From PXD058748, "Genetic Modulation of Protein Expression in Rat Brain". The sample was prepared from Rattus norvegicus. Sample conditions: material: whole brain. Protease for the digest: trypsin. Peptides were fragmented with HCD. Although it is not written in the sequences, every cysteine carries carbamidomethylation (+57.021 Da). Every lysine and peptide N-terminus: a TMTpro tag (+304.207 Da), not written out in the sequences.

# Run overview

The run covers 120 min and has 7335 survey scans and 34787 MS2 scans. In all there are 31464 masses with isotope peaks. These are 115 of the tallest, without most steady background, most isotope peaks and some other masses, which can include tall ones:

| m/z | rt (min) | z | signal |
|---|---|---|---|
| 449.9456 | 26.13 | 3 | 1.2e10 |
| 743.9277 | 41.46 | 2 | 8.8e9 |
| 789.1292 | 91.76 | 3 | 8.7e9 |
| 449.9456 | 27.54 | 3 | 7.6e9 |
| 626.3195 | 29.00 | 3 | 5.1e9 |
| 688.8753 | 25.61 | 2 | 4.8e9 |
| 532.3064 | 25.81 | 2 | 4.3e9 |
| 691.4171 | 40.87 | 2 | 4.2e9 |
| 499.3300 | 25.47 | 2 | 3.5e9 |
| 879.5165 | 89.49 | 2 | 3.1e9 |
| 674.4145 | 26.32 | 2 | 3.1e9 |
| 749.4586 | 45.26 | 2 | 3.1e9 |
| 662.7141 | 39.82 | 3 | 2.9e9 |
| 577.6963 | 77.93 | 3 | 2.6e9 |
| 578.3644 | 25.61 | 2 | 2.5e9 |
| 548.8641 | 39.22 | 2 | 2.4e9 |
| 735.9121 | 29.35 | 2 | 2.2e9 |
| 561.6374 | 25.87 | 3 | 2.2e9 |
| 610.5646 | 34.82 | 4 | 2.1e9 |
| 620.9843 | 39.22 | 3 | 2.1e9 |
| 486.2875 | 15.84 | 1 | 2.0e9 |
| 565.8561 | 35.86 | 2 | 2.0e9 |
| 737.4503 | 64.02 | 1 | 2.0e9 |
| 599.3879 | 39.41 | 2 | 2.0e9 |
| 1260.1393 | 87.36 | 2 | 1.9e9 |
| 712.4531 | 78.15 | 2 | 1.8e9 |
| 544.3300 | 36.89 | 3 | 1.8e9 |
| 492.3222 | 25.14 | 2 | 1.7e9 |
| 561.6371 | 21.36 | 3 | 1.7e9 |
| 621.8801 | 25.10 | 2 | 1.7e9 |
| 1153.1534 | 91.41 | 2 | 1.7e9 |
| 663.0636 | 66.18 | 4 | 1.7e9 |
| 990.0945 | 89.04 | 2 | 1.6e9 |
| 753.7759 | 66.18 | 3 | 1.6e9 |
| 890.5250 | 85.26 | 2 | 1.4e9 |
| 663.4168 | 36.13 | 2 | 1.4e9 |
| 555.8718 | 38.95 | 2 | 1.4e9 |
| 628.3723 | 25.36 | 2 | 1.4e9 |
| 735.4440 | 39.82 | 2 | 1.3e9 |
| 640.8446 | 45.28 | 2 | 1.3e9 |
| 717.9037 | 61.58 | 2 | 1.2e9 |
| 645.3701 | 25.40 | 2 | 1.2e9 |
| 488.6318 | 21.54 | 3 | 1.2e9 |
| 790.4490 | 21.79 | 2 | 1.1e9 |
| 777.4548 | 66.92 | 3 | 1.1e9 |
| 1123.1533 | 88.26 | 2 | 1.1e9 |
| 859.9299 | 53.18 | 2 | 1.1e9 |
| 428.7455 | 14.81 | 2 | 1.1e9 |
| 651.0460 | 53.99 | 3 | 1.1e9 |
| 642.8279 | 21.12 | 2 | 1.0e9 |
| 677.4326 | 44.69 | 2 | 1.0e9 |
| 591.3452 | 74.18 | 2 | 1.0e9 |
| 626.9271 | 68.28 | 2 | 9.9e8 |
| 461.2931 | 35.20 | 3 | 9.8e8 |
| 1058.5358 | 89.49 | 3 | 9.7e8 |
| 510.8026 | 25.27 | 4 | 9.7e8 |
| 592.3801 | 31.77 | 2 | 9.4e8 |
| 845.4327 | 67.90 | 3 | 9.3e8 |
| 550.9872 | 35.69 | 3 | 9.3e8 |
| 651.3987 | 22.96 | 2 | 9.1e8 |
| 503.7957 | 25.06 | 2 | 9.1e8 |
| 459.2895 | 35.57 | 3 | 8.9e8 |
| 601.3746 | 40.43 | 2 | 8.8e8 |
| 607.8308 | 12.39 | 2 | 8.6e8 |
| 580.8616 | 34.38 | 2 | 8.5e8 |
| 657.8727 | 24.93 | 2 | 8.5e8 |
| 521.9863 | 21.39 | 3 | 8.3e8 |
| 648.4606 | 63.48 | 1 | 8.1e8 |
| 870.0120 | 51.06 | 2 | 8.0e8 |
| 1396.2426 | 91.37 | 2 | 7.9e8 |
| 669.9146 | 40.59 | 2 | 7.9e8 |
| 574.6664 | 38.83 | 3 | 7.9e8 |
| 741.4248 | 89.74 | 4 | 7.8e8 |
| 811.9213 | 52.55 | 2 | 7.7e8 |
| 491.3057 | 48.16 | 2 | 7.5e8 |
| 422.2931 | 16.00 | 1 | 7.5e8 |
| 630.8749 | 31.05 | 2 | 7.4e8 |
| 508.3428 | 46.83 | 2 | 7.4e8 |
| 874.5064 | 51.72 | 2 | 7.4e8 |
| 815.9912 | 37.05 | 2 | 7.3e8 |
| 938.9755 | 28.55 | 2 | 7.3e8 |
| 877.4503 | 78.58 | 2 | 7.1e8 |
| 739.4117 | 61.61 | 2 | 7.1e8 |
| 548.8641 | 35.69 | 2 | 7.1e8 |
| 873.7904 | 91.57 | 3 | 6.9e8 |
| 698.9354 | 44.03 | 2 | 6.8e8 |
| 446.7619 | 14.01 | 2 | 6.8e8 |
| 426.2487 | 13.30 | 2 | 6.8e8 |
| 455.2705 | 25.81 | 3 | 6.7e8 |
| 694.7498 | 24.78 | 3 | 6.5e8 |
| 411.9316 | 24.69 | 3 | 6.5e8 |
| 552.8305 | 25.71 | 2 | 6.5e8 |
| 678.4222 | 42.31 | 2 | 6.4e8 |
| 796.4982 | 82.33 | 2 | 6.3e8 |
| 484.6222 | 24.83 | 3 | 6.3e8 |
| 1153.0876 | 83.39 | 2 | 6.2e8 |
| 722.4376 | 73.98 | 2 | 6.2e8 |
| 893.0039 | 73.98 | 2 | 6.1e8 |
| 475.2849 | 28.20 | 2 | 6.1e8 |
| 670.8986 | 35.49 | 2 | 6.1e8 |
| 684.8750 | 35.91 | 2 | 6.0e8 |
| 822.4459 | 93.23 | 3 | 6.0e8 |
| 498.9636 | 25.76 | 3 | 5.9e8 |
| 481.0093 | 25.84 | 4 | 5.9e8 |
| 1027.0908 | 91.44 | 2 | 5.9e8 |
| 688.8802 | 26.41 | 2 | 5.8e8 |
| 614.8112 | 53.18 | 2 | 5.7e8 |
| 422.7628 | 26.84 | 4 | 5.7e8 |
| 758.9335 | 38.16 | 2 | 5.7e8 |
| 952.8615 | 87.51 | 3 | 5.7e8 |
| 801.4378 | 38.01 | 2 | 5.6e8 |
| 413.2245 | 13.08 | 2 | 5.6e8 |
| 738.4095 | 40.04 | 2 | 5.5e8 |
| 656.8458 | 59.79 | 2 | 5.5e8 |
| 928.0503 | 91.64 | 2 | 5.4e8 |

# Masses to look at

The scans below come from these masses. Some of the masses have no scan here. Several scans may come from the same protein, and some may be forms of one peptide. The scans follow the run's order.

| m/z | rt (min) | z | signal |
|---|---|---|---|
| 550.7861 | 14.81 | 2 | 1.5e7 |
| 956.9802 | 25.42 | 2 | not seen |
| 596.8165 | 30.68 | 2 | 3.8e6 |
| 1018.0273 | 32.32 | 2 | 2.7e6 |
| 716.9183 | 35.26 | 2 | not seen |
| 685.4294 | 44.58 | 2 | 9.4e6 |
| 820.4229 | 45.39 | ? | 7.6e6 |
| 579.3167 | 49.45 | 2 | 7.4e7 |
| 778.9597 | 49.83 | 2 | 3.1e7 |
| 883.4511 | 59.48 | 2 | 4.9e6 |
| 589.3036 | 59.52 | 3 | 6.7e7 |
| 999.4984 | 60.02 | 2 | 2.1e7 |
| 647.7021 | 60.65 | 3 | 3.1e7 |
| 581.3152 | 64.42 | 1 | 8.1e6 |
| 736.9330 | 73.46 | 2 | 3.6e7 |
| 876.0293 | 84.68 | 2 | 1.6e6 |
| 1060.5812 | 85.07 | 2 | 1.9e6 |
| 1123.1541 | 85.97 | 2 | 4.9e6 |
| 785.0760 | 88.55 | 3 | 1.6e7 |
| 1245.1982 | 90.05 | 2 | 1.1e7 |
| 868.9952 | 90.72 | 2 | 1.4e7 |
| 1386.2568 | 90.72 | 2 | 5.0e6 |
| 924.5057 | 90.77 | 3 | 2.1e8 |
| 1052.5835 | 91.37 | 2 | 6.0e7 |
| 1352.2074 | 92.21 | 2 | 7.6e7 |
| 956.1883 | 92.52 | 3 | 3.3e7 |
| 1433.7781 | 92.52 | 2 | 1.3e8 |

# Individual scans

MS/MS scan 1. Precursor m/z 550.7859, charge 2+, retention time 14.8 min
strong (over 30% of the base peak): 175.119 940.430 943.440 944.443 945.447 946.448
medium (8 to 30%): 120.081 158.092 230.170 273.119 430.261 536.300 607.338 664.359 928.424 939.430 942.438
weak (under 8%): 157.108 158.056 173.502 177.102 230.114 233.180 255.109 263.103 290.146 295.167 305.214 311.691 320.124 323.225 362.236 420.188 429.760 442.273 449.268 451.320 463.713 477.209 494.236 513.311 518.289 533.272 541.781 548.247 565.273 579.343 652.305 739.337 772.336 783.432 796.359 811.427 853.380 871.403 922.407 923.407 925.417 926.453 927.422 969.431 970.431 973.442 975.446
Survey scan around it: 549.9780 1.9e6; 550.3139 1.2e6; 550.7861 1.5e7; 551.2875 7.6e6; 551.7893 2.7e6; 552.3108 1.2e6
Putative peptide: GSSAGFDR, confident
Identified fragments: y1 (175.119), y2 (290.146), y4 (494.236), y5 (565.273), y6 (652.305), y7 (739.337), b1 (362.236), b2 (449.268), b3 (536.300), b4 (607.338), b5 (664.359), b6 (811.427), b7 (926.453), y1-H2O (157.108), y1-NH3 (158.092), y2-NH3 (273.119), y3-NH3 (420.188), y4-NH3 (477.209), y5-NH3 (548.247), b3-H2O (518.289), a4 (579.343), a6 (783.432), p-H2O 2+ (541.781), internal GFD (320.124), imm(F) (120.081), cleaved tag (305.214)

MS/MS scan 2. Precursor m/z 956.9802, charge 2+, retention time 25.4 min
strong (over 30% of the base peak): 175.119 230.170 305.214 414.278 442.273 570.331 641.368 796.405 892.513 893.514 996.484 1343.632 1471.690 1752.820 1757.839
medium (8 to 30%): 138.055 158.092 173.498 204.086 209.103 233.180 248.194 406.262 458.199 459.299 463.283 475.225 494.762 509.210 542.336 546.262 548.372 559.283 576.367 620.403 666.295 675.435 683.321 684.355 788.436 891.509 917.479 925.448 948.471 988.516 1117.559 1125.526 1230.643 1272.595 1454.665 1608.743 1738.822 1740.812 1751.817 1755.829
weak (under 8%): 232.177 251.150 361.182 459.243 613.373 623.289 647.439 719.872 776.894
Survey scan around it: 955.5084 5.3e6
Putative peptide: HQAFEAELHANADR, confident
Identified fragments: y1 (175.119), y3 (361.182), y4 (475.225), y5 (546.262), y6 (683.321), y7 (796.405), y8 (925.448), y9 (996.484), y10 (1125.526), y11 (1272.595), y12 (1343.632), y13 (1471.690), b1 (442.273), b2 (570.331), b3 (641.368), b4 (788.436), b5 (917.479), b6 (988.516), b7 (1117.559), b7 2+ (559.283), b8 (1230.643), b9 2+ (684.355), b10 2+ (719.872), b11 2+ (776.894), y1-NH3 (158.092), y4-NH3 (458.199), y6-NH3 (666.295), y13-NH3 (1454.665), a1 (414.278), a2 (542.336), a3 (613.373), p-NH3 2+ (948.471), internal HA (209.103), internal LH (251.150), cleaved tag (305.214)

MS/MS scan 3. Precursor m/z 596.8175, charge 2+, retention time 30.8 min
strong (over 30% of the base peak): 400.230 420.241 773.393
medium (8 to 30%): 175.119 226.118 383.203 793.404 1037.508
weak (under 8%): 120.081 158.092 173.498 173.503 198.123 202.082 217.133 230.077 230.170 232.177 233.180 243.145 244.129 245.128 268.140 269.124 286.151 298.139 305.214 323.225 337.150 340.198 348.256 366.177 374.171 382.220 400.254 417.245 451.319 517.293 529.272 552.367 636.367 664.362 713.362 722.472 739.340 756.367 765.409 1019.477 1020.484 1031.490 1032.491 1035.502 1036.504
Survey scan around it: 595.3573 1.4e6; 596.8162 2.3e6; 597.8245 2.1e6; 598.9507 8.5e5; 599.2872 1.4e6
Putative peptide: DPFEPQR, probable
Identified fragments: y1 (175.119), y3 (400.230), y4 (529.272), y6 (773.393), b1 (420.241), b2 (517.293), b3 (664.362), b4 (793.404), y1-NH3 (158.092), y2-NH3 (286.151), y3-H2O (382.220), y3-NH3 (383.203), y6-NH3 (756.367), a3 (636.367), a4 (765.409), internal PQ-CO (198.123), internal PF-CO (217.133), internal PQ (226.118), internal PF (245.128), internal PFE (374.171), imm(F) (120.081), cleaved tag (305.214)

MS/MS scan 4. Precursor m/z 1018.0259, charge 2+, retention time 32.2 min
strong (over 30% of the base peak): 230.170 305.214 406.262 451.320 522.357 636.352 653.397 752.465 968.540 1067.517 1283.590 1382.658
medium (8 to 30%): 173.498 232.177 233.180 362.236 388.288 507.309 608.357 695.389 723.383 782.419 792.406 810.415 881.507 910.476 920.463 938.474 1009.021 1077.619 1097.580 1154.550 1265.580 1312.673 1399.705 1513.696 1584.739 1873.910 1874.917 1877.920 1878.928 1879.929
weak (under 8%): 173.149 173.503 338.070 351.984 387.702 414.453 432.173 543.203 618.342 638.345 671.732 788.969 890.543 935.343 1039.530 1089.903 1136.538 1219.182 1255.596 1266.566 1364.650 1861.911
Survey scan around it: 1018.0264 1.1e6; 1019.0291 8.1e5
Putative peptide: TTESSQESEVMAK, confident
Identified fragments: y1 (451.320), y2 (522.357), y3 (653.397), y4 (752.465), y5 (881.507), y6 (968.540), y7 (1097.580), y9 (1312.673), y10 (1399.705), b1 (406.262), b2 (507.309), b3 (636.352), b4 (723.383), b5 (810.415), b6 (938.474), b7 (1067.517), b8 (1154.550), b9 (1283.590), b10 (1382.658), b11 (1513.696), b12 (1584.739), b3-H2O (618.342), b5-H2O (792.406), b6-H2O (920.463), b8-H2O (1136.538), b9-H2O (1265.580), b9-NH3 (1266.566), b10-H2O (1364.650), a3 (608.357), a4 (695.389), a5 (782.419), a6 (910.476), a9 (1255.596), p-H2O 2+ (1009.021), internal ESSQ (432.173), cleaved tag (305.214)

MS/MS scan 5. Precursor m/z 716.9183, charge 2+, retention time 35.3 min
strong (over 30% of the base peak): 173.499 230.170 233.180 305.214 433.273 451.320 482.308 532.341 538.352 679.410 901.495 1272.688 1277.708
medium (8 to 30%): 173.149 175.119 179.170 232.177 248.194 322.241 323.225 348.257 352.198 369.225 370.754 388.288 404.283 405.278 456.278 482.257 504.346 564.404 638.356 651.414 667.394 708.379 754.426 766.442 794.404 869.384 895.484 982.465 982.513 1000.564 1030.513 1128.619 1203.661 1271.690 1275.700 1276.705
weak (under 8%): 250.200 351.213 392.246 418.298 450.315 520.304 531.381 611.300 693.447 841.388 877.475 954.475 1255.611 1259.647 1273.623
Putative peptide: QVFSESK, confident
Identified fragments: y1 (451.320), y2 (538.352), y3 (667.394), y4 (754.426), y5 (901.495), y6 (1000.564), b1 (433.273), b2 (532.341), b3 (679.410), b4 (766.442), b5 (895.484), b6 (982.513), b5-H2O (877.475), a1 (405.278), a2 (504.346), a3 (651.414), cleaved tag (305.214)

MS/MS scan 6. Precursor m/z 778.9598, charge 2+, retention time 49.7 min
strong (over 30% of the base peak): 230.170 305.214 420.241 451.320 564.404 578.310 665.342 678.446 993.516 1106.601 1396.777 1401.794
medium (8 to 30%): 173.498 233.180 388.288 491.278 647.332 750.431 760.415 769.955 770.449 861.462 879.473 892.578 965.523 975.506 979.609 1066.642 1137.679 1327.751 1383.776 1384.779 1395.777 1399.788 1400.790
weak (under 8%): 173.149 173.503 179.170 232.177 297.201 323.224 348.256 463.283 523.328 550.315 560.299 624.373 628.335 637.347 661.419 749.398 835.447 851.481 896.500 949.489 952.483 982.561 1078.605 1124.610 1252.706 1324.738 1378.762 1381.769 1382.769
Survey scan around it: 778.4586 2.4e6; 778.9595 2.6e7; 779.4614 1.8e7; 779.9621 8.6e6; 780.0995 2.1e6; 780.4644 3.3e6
Putative peptide: DASSLTNLK, confident
Identified fragments: y1 (451.320), y2 (564.404), y3 (678.446), y5 (892.578), y6 (979.609), y7 (1066.642), y8 (1137.679), b1 (420.241), b2 (491.278), b3 (578.310), b4 (665.342), b6 (879.473), b7 (993.516), b8 (1106.601), y3-NH3 (661.419), b3-H2O (560.299), b4-H2O (647.332), b5-H2O (760.415), b6-H2O (861.462), b7-H2O (975.506), a2 (463.283), a3 (550.315), a4 (637.347), a6 (851.481), a7 (965.523), a8 (1078.605), p-H2O 2+ (769.955), p-NH3 2+ (770.449), cleaved tag (305.214)

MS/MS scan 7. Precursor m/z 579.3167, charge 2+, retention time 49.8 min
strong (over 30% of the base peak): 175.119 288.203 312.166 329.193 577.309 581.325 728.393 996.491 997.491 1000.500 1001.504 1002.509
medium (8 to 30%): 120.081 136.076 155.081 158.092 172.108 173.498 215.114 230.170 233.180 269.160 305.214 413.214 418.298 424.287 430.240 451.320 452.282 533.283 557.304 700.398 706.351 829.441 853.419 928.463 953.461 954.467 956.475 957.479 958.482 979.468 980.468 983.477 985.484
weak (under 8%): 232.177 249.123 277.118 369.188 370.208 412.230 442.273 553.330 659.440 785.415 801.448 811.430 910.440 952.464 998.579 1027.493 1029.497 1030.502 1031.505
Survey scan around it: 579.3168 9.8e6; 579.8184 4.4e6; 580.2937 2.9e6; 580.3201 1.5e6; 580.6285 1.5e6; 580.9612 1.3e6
Putative peptide: FEFTPGR, confident
Identified fragments: y1 (175.119), y3 (329.193), y4 (430.240), y5 (577.309), y6 (706.351), b1 (452.282), b2 (581.325), b3 (728.393), b4 (829.441), y1-NH3 (158.092), y2-NH3 (215.114), y3-NH3 (312.166), y4-H2O (412.230), y4-NH3 (413.214), b4-H2O (811.430), a1 (424.287), a2 (553.330), a3 (700.398), a4 (801.448), imm(F) (120.081), cleaved tag (305.214)

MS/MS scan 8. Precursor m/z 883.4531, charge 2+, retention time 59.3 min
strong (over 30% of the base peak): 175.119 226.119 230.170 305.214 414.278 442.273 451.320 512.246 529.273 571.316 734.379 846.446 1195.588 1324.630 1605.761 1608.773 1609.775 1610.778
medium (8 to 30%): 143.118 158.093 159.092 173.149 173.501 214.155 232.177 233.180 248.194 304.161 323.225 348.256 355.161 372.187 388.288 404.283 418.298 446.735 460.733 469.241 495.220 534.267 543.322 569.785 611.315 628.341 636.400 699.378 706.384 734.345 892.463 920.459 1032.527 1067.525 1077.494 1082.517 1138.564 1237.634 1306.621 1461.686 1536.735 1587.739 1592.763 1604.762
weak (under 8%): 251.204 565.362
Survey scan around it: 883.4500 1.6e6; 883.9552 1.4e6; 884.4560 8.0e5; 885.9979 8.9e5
Putative peptide: HEYWFAVPQER, confident
Identified fragments: y1 (175.119), y2 (304.161), y4 (529.273), y5 (628.341), y6 (699.378), y7 (846.446), y8 (1032.527), y9 (1195.588), y10 (1324.630), b1 (442.273), b2 (571.316), b3 (734.379), b4 (920.459), b5 (1067.525), b5 2+ (534.267), b6 (1138.564), b6 2+ (569.785), b7 (1237.634), y1-NH3 (158.093), y4-NH3 (512.246), y5-NH3 (611.315), y10-H2O (1306.621), a1 (414.278), a2 (543.322), a3 (706.384), a4 (892.463), internal PQ (226.119), internal PQE (355.161), imm(W) (159.092), cleaved tag (305.214)

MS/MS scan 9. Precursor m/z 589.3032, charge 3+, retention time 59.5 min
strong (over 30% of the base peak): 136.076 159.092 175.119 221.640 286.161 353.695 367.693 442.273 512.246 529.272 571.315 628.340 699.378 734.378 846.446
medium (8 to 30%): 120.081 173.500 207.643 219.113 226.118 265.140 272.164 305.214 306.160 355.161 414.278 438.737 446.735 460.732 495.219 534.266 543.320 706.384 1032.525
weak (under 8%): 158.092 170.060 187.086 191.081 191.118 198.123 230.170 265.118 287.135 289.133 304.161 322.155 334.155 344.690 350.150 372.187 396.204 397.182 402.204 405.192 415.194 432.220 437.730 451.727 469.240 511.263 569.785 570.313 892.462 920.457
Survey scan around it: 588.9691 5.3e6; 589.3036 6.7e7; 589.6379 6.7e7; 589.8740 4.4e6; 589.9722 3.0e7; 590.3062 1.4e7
The same neutral mass as scan 8, in a different charge state and at about the same time. The peaks in common include scan 8's b6 2+, y1, y2, y4, y5, y6, y7 and y8.
Putative peptide: HEYWFAVPQER, confident
Identified fragments: y1 (175.119), y2 (304.161), y3 (432.220), y4 (529.272), y4 2+ (265.140), y5 (628.340), y6 (699.378), y7 (846.446), y8 (1032.525), b1 (442.273), b1 2+ (221.640), b2 (571.315), b2 2+ (286.161), b3 (734.378), b3 2+ (367.693), b4 (920.457), b4 2+ (460.732), b5 2+ (534.266), b6 2+ (569.785), y1-NH3 (158.092), y2-NH3 (287.135), y3-NH3 (415.194), y4-H2O (511.263), y4-NH3 (512.246), y5-NH3 2+ (306.160), b4-H2O 2+ (451.727), a1 (414.278), a2 (543.320), a3 (706.384), a4 (892.462), internal FA-CO (191.118), internal PQ-CO (198.123), internal FA (219.113), internal PQ (226.118), internal YW-CO (322.155), internal WF (334.155), internal YW (350.150), internal PQE (355.161), internal WFA (405.192), imm(F) (120.081), imm(Y) (136.076), imm(W) (159.092), cleaved tag (305.214)

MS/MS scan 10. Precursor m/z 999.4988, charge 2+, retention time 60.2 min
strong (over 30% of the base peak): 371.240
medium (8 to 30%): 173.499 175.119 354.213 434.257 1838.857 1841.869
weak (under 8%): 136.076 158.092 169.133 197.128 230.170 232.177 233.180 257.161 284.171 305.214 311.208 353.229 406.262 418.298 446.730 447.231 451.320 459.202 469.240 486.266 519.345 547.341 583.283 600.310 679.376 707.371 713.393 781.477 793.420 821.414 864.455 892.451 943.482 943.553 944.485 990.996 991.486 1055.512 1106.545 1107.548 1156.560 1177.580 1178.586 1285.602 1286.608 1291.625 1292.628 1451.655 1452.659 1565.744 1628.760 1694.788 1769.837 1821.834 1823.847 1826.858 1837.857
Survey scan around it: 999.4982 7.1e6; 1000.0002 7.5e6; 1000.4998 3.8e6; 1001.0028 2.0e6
Putative peptide: EICNAYTELNDPVR, confident
Identified fragments: y1 (175.119), y3 (371.240), y4 (486.266), y5 (600.310), y6 (713.393), y8 (943.482), y9 (1106.545), y10 (1177.580), y11 (1291.625), y12 (1451.655), b1 (434.257), b2 (547.341), b3 (707.371), b4 (821.414), b5 (892.451), b6 (1055.512), b7 (1156.560), b8 (1285.602), y1-NH3 (158.092), y2-NH3 (257.161), y3-H2O (353.229), y3-NH3 (354.213), y4-NH3 (469.240), y5-NH3 (583.283), a1 (406.262), a2 (519.345), a3 (679.376), a4 (793.420), a5 (864.455), internal PV-CO (169.133), internal PV (197.128), internal ICNA (459.202), imm(Y) (136.076), cleaved tag (305.214), b8 isotope (1286.608), y11 isotope (1292.628)

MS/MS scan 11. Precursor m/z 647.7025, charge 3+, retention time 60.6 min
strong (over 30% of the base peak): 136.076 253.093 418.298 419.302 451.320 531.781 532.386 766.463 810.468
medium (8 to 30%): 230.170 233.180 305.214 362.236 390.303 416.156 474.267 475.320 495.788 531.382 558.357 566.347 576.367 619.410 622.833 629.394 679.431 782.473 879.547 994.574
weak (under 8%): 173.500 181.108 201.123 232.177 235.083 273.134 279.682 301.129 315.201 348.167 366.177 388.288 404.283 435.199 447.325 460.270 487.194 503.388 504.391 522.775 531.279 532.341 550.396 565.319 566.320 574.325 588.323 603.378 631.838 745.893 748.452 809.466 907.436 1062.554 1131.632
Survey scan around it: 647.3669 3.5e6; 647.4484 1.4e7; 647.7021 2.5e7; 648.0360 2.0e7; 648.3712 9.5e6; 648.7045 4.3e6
Putative peptide: GLTAYHDISLDK, confident
Identified fragments: y1 (451.320), y2 (566.347), y3 (679.431), y4 (766.463), y5 (879.547), y6 (994.574), y7 (1131.632), y7 2+ (566.320), b1 (362.236), b2 (475.320), b3 (576.367), b5 (810.468), b6 2+ (474.267), b7 (1062.554), b7 2+ (531.781), b8 2+ (588.323), b9 2+ (631.838), b11 2+ (745.893), y4-H2O (748.452), b3-H2O (558.357), b4-H2O (629.394), b7-H2O 2+ (522.775), b9-H2O 2+ (622.833), a2 (447.325), a5 (782.473), internal IS (201.123), internal HD (253.093), internal YH-CO (273.134), internal YH (301.129), internal HDI (366.177), internal YHD (416.156), internal AYHD (487.194), imm(Y) (136.076), cleaved tag (305.214)

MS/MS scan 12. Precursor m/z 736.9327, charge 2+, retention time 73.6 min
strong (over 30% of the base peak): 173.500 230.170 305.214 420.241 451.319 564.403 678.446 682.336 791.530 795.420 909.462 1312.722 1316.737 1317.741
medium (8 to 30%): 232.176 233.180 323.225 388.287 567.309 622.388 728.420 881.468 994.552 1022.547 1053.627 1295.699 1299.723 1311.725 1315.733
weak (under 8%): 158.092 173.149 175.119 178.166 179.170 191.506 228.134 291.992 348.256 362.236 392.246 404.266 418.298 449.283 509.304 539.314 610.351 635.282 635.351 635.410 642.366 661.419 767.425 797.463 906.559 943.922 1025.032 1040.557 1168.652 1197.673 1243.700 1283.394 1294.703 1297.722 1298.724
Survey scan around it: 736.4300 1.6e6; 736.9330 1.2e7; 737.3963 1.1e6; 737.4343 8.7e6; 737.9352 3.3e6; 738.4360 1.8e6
Putative peptide: DFVENLK, possible
Identified fragments: y1 (451.319), y2 (564.403), y3 (678.446), y5 (906.559), y6 (1053.627), b1 (420.241), b2 (567.309), b4 (795.420), b5 (909.462), b6 (1022.547), y3-NH3 (661.419), a1 (392.246), a2 (539.314), a4 (767.425), a5 (881.468), a6 (994.552), p-NH3 2+ (728.420), cleaved tag (305.214)

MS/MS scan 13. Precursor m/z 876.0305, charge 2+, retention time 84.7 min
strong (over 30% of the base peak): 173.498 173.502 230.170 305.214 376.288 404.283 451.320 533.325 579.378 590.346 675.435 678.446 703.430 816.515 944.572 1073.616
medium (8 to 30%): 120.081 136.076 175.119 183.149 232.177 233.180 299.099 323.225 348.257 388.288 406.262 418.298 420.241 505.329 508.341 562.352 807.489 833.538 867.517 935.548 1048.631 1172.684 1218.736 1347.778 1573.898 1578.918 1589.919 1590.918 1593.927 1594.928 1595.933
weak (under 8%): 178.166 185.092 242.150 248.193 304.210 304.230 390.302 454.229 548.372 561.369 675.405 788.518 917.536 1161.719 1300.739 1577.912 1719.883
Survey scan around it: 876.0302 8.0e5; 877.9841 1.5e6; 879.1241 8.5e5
Putative peptide: VEGILQEVQK, confident
Identified fragments: y1 (451.320), y2 (579.378), y3 (678.446), y4 (807.489), y5 (935.548), y6 (1048.631), y7 (1161.719), y8 (1218.736), y9 (1347.778), b1 (404.283), b2 (533.325), b3 (590.346), b4 (703.430), b5 (816.515), b6 (944.572), b7 (1073.616), b8 (1172.684), b9 (1300.739), y2-H2O (561.369), y5-H2O (917.536), a1 (376.288), a2 (505.329), a3 (562.352), a4 (675.435), a5 (788.518), p-NH3 2+ (867.517), internal LQ (242.150), cleaved tag (305.214)

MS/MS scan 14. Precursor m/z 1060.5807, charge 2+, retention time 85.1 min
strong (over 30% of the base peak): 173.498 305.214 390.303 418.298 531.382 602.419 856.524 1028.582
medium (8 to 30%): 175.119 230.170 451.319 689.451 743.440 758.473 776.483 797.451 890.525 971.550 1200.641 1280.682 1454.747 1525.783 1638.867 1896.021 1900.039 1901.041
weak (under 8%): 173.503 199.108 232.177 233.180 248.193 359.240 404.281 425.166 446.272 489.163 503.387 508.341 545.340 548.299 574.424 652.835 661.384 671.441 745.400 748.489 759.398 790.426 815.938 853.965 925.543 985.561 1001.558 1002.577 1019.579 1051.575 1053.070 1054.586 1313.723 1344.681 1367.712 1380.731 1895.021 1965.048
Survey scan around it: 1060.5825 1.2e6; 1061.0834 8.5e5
Putative peptide: IIASSPEM(ox)DLPTVSALR, confident
Identified fragments: y1 (175.119), y3 (359.240), y4 (446.272), y5 (545.340), y7 (743.440), y8 (856.524), y9 (971.550), y12 (1344.681), b1 (418.298), b2 (531.382), b3 (602.419), b4 (689.451), b5 (776.483), b7 (1002.577), y10-CH4SO (1054.586), y12-CH4SO (1280.682), y13-CH4SO (1367.712), y14-CH4SO (1454.747), y15-CH4SO (1525.783), y16-CH4SO (1638.867), b4-H2O (671.441), b5-H2O (758.473), b9-CH4SO (1200.641), b10-CH4SO (1313.723), a1 (390.303), a2 (503.387), a3 (574.424), a5 (748.489), p-CH4SO 2+ (1028.582), p-H2O 2+ (1051.575), internal PT (199.108), internal PEM(ox)D (489.163), cleaved tag (305.214)

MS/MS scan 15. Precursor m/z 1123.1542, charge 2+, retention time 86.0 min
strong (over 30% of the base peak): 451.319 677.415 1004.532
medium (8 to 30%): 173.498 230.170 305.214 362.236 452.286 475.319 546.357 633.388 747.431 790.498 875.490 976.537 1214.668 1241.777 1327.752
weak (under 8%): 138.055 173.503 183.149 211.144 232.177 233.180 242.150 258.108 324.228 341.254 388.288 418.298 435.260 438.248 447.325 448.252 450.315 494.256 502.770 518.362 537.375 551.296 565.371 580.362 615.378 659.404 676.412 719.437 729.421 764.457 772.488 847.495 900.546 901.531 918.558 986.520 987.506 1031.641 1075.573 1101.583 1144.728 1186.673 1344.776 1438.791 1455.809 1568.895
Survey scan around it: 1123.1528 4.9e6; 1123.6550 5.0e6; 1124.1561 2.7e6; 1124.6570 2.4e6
Putative peptide: GLASNQEPLLQLPEK, confident
Identified fragments: y1 (451.319), y2 (580.362), y3 (677.415), y4 (790.498), y5 (918.558), y6 (1031.641), y7 (1144.728), y8 (1241.777), b1 (362.236), b2 (475.319), b3 (546.357), b4 (633.388), b5 (747.431), b6 (875.490), b7 (1004.532), b8 (1101.583), b9 (1214.668), b10 (1327.752), b11 (1455.809), b12 (1568.895), y3-H2O (659.404), y4-H2O (772.488), y5-H2O (900.546), y5-NH3 (901.531), b4-H2O (615.378), b5-H2O (729.421), b7-H2O (986.520), b7-NH3 (987.506), b11-NH3 (1438.791), a2 (447.325), a3 (518.362), a5 (719.437), a6 (847.495), a7 (976.537), a9 (1186.673), internal PL-CO (183.149), internal PL (211.144), internal LQ (242.150), internal QE (258.108), internal PLL (324.228), internal PLLQ (452.286), internal PLLQL (565.371), cleaved tag (305.214)

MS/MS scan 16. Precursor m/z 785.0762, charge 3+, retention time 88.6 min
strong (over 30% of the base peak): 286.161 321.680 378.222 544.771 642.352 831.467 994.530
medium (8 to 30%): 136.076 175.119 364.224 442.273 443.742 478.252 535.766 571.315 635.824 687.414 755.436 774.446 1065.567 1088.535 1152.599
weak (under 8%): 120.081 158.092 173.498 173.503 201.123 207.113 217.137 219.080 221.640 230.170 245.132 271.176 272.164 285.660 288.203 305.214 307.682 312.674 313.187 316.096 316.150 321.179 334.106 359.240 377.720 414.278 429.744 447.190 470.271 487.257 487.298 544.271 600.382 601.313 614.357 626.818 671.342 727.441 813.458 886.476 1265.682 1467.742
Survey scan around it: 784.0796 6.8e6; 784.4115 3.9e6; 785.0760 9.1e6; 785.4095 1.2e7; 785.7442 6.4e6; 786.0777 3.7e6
Putative peptide: HEALMSDLSAYGSSIQALR, confident
Identified fragments: y1 (175.119), y2 (288.203), y3 (359.240), y4 (487.298), y5 (600.382), y6 (687.414), y7 (774.446), y8 (831.467), y9 (994.530), y10 (1065.567), y11 (1152.599), y12 (1265.682), y14 (1467.742), b1 (442.273), b1 2+ (221.640), b2 (571.315), b2 2+ (286.161), b3 (642.352), b3 2+ (321.680), b4 (755.436), b4 2+ (378.222), b5 (886.476), b5 2+ (443.742), b6 2+ (487.257), b7 (1088.535), b7 2+ (544.771), b8 2+ (601.313), y1-NH3 (158.092), y2-NH3 (271.176), y4-NH3 (470.271), y8-H2O (813.458), b3-H2O 2+ (312.674), b6-H2O 2+ (478.252), b7-H2O 2+ (535.766), b9-H2O 2+ (635.824), b10-H2O 2+ (671.342), a1 (414.278), a3 (614.357), a4 (727.441), internal LS (201.123), internal LM-CO (217.137), internal MS (219.080), internal LM (245.132), internal IQA (313.187), internal MSD-H2O (316.096), internal SDL (316.150), internal MSD (334.106), internal LMSD (447.190), imm(Y) (136.076), cleaved tag (305.214)

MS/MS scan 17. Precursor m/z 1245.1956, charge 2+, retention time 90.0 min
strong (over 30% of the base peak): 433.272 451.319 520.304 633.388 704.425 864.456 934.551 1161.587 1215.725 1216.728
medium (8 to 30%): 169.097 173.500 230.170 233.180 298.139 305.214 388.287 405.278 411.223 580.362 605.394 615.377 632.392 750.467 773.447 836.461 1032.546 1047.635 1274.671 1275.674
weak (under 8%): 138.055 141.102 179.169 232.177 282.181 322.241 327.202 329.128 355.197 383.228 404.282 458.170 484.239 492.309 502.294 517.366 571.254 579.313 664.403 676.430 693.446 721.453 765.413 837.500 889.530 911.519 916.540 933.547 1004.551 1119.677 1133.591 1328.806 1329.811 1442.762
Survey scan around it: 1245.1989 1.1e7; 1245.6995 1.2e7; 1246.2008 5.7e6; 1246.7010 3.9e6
Putative peptide: QSLACPAELPALPSGLEK, confident
Identified fragments: y1 (451.319), y2 (580.362), y3 (693.446), y4 (750.467), y5 (837.500), y6 (934.551), y7 (1047.635), y9 (1215.725), y10 (1328.806), b1 (433.272), b2 (520.304), b3 (633.388), b4 (704.425), b5 (864.456), b7 (1032.546), b8 (1161.587), b9 (1274.671), b11 (1442.762), y6-H2O (916.540), b2-H2O (502.294), b3-H2O (615.377), a1 (405.278), a2 (492.309), a3 (605.394), a4 (676.430), a5 (836.461), a7 (1004.551), a8 (1133.591), internal PA-CO (141.102), internal PA (169.097), internal LPA (282.181), internal PAE (298.139), internal ACP (329.128), internal LPSG (355.197), internal PAEL (411.223), internal CPAE (458.170), internal PSGLE (484.239), internal PAELPA (579.313), cleaved tag (305.214), y9 isotope (1216.728), b9 isotope (1275.674), y10 isotope (1329.811)

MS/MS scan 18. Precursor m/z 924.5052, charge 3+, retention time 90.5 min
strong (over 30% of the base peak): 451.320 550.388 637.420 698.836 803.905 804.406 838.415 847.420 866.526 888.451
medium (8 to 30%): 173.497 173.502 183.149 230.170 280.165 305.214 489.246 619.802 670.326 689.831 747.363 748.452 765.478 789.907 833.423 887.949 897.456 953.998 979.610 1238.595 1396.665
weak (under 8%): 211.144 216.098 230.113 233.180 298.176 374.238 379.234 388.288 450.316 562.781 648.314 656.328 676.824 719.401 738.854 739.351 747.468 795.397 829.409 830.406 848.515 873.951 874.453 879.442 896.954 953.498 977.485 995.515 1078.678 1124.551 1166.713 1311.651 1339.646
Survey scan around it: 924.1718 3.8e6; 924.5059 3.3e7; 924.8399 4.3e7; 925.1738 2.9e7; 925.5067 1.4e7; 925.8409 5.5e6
Putative peptide: REEEEFNTGPLSVLTQSVK, confident
Identified fragments: y1 (451.320), y2 (550.388), y3 (637.420), y4 (765.478), y5 (866.526), y6 (979.610), y7 (1078.678), b3 (719.401), b5 (977.485), b5 2+ (489.246), b6 (1124.551), b6 2+ (562.781), b7 (1238.595), b7 2+ (619.802), b8 (1339.646), b8 2+ (670.326), b9 (1396.665), b9 2+ (698.836), b10 2+ (747.363), b11 2+ (803.905), b12 2+ (847.420), b13 2+ (896.954), b14 2+ (953.498), y4-H2O (747.468), y4-NH3 (748.452), y4-H2O 2+ (374.238), y5-H2O (848.515), b9-H2O 2+ (689.831), b10-NH3 2+ (738.854), b11-NH3 2+ (795.397), b12-H2O 2+ (838.415), b13-H2O 2+ (887.949), b15-NH3 2+ (995.515), a8 (1311.651), internal PL-CO (183.149), internal PL (211.144), internal NT (216.098), internal TQ (230.113), internal PLS-H2O (280.165), internal PLS (298.176), cleaved tag (305.214), b10-NH3 2+ isotope (739.351), b11 2+ isotope (804.406), b13-H2O 2+ isotope (888.451), b13 2+ isotope (897.456), b14 2+ isotope (953.998)

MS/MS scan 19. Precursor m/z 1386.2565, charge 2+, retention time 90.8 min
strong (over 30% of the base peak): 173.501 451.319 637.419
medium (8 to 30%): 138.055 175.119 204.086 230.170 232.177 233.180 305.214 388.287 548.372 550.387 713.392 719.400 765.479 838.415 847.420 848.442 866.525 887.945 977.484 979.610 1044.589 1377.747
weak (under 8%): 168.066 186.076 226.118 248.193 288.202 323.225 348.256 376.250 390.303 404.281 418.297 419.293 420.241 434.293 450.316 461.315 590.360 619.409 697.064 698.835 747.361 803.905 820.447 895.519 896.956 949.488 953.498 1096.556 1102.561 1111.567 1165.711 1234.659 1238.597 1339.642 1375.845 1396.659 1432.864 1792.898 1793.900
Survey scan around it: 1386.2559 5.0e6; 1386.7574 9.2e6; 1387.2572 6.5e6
Same neutral mass as scan 18, in a different charge state and at about the same time. Shared peaks include that scan's b13 2+, b14 2+, y1, y2, y3, y4, y5 and y6.
Putative peptide: REEEEFNTGPLSVLTQSVK, confident
Identified fragments: y1 (451.319), y2 (550.387), y3 (637.419), y4 (765.479), y5 (866.525), y6 (979.610), y8 (1165.711), y10 (1375.845), y11 (1432.864), b1 (461.315), b2 (590.360), b3 (719.400), b4 (848.442), b5 (977.484), b7 (1238.597), b8 (1339.642), b9 (1396.659), b9 2+ (698.835), b10 2+ (747.361), b11 2+ (803.905), b12 2+ (847.420), b13 (1792.898), b13 2+ (896.956), b14 2+ (953.498), b17 2+ (1111.567), y1-NH3 (434.293), y3-H2O (619.409), b12-H2O 2+ (838.415), b13-H2O 2+ (887.945), b17-H2O 2+ (1102.561), a4 (820.447), a5 (949.488), p-NH3 2+ (1377.747), cleaved tag (305.214), b13 isotope (1793.900)

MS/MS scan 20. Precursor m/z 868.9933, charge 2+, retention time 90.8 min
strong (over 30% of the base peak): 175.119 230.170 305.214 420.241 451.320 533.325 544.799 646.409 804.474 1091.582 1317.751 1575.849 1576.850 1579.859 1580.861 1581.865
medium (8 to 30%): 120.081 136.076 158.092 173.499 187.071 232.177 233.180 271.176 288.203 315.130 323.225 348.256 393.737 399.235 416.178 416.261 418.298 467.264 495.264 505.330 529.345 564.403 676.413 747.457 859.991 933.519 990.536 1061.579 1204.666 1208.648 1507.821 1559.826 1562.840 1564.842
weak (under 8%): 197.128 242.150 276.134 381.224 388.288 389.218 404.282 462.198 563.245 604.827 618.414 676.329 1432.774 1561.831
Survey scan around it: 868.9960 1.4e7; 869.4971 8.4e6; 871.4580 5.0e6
Putative peptide: DLLTGEQFIQLR, confident
Identified fragments: y1 (175.119), y2 (288.203), y3 (416.261), y4 (529.345), y5 (676.413), y7 2+ (467.264), y8 (990.536), y9 (1091.582), y10 (1204.666), y11 (1317.751), b1 (420.241), b2 (533.325), b3 (646.409), b4 (747.457), b5 (804.474), b6 (933.519), b7 (1061.579), b8 (1208.648), y1-NH3 (158.092), y2-NH3 (271.176), y3-NH3 (399.235), b10-NH3 (1432.774), a2 (505.330), a3 (618.414), p-H2O 2+ (859.991), internal GE (187.071), internal IQ (242.150), internal QF (276.134), internal GEQ (315.130), internal QFI (389.218), internal TGEQ (416.178), internal GEQF (462.198), imm(F) (120.081), cleaved tag (305.214)

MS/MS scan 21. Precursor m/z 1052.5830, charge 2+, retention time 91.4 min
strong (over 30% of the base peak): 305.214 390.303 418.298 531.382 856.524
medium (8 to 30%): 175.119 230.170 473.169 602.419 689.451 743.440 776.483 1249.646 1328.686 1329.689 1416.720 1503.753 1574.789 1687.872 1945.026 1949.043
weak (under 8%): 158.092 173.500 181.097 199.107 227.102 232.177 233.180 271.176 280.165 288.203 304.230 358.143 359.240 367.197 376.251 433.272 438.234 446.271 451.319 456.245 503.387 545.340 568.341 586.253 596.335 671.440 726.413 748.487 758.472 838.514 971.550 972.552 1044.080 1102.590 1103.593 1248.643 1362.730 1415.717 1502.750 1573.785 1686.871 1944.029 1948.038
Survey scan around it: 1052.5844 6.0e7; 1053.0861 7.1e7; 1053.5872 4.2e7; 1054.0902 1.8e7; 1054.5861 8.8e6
Against scan 14, the neutral mass is about 16.00 Da lighter. Shared peaks include scan 14's b5, y1, y3, y4, y5, y7, y8 and y9. Shifted by that mass: that scan's y12 to 1328.686.
Putative peptide: IIASSPEMDLPTVSALR, confident
Identified fragments: y1 (175.119), y2 (288.203), y3 (359.240), y4 (446.271), y5 (545.340), y7 (743.440), y8 (856.524), y9 (971.550), y10 (1102.590), y12 (1328.686), y13 (1415.717), y14 (1502.750), y15 (1573.785), y16 (1686.871), b1 (418.298), b2 (531.382), b3 (602.419), b4 (689.451), b5 (776.483), b9 (1248.643), y1-NH3 (158.092), y2-NH3 (271.176), y7-NH3 (726.413), y8-H2O (838.514), b4-H2O (671.440), b5-H2O (758.472), a1 (390.303), a2 (503.387), a5 (748.487), p-NH3 2+ (1044.080), internal PT-H2O (181.097), internal PT (199.107), internal PE (227.102), internal PEM (358.143), internal PTVSA (456.245), internal PEMD (473.169), internal PEMDL (586.253), cleaved tag (305.214), y9 isotope (972.552)

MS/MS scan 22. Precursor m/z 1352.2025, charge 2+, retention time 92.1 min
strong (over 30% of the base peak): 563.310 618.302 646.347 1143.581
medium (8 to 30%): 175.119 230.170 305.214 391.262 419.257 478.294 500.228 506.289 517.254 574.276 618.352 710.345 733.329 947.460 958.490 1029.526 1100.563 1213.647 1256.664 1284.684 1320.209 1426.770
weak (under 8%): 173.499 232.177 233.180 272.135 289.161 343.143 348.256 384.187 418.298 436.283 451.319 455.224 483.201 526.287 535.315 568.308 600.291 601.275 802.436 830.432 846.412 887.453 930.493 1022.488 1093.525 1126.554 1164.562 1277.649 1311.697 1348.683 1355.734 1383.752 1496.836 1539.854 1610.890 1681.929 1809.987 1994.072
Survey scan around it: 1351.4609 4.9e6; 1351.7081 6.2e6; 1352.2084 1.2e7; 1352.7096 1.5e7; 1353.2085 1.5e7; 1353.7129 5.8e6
Putative peptide: NSGM(ox)PSGAAAIAVLPVTLDTPMNR, confident
Identified fragments: y1 (175.119), y2 (289.161), y4 (517.254), y5 (618.302), y6 (733.329), y7 (846.412), y8 (947.460), y10 (1143.581), y11 (1256.664), y12 (1355.734), y13 (1426.770), y14 (1539.854), y15 (1610.890), y16 (1681.929), y18 (1809.987), y20 (1994.072), b1 (419.257), b2 (506.289), b3 (563.310), b4 (710.345), b8 (1022.488), b9 (1093.525), b10 (1164.562), b11 (1277.649), b12 (1348.683), y2-NH3 (272.135), y4-NH3 (500.228), y5-H2O (600.291), y5-NH3 (601.275), y10-NH3 (1126.554), b4-CH4SO (646.347), b6-CH4SO (830.432), b7-CH4SO (887.453), b8-CH4SO (958.490), b9-CH4SO (1029.526), b10-CH4SO (1100.563), b11-CH4SO (1213.647), b12-CH4SO (1284.684), b13-CH4SO (1383.752), b14-CH4SO (1496.836), a1 (391.262), a2 (478.294), a3 (535.315), p-CH4SO 2+ (1320.209), internal PMN (343.143), internal PSGAA (384.187), internal PSGAAA (455.224), internal PVTLD (526.287), cleaved tag (305.214)

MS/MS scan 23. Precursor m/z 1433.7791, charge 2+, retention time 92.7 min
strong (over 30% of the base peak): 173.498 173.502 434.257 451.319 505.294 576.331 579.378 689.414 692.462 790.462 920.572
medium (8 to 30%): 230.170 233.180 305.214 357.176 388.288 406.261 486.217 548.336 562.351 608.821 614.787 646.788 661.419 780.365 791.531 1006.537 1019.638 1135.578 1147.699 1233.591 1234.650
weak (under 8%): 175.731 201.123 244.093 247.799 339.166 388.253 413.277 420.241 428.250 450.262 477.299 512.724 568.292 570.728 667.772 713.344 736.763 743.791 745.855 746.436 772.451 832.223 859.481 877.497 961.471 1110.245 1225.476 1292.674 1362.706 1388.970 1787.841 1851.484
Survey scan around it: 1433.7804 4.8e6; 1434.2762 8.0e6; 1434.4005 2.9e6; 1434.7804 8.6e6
Putative peptide: EAALTSEEVGADLEQVEVLQK, confident
Identified fragments: y1 (451.319), y2 (579.378), y3 (692.462), y4 (791.531), y5 (920.572), y6 (1019.638), y7 (1147.699), b1 (434.257), b2 (505.294), b3 (576.331), b4 (689.414), b5 (790.462), b6 (877.497), b7 (1006.537), b8 (1135.578), b9 (1234.650), b11 (1362.706), y2-NH3 (562.351), b5-H2O (772.451), b6-H2O (859.481), a1 (406.261), a2 (477.299), a3 (548.336), a4 (661.419), internal GAD (244.093), internal EQV-H2O (339.166), internal EQV (357.176), internal DLEQ (486.217), cleaved tag (305.214)

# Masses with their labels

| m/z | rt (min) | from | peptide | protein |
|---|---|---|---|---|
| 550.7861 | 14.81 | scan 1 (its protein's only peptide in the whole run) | GSSAGFDR | Psma6 (rests on one peptide) |
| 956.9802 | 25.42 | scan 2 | HQAFEAELHANADR | Sptan1 |
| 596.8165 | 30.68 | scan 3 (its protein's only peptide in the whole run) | DPFEPQR | Gorab (rests on one peptide) |
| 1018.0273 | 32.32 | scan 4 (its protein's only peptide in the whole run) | TTESSQESEVMAK | Dgkd (rests on one peptide) |
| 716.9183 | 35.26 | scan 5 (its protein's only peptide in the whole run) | QVFSESK | Xrcc5 (rests on one peptide) |
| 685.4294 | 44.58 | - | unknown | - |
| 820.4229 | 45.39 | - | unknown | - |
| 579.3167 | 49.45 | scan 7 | FEFTPGR | Oxsr1 (or a close relative) |
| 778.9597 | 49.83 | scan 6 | DASSLTNLK | Plppr4 |
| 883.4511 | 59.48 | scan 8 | HEYWFAVPQER | Oxr1 |
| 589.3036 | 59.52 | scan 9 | HEYWFAVPQER | Oxr1 |
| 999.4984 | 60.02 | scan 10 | EICNAYTELNDPVR | Kars1 |
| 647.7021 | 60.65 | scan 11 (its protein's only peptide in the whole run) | GLTAYHDISLDK | Itm2c (rests on one peptide) |
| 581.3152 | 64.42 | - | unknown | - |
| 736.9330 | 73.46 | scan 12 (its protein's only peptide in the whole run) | DFVENLK (uncertain) | Cyp11b1, if the peptide is right (rests on one peptide) |
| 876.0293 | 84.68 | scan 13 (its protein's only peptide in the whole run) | VEGILQEVQK | Rfx5 (rests on one peptide) |
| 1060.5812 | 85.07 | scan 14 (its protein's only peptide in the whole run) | IIASSPEM(ox)DLPTVSALR | Pycr2 (rests on one peptide) |
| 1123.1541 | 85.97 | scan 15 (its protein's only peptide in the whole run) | GLASNQEPLLQLPEK | Tacc2 (rests on one peptide) |
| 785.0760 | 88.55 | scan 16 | HEALMSDLSAYGSSIQALR | Sptan1 |
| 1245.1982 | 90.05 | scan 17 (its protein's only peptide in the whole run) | QSLACPAELPALPSGLEK | Shroom2 (rests on one peptide) |
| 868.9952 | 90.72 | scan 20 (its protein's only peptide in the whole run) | DLLTGEQFIQLR | Prpf39 (rests on one peptide) |
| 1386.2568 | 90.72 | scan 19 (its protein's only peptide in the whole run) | REEEEFNTGPLSVLTQSVK | Snrpd2 (rests on one peptide) |
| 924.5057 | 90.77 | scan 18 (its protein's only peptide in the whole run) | REEEEFNTGPLSVLTQSVK | Snrpd2 (rests on one peptide) |
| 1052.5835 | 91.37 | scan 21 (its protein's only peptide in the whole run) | IIASSPEMDLPTVSALR | Pycr2 (rests on one peptide) |
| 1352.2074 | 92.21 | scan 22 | NSGM(ox)PSGAAAIAVLPVTLDTPMNR | Qdpr |
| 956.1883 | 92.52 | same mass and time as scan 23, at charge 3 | EAALTSEEVGADLEQVEVLQK | Sptan1 |
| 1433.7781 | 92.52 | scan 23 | EAALTSEEVGADLEQVEVLQK | Sptan1 |

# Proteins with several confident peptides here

- Scans 2, 16 and 23: 3 peptides of Spectrin alpha chain, non-erythrocytic 1 (Sptan1, P16086). These scans cover residues 932-950, 1111-1131 and 1592-1605 of its 2472 residues.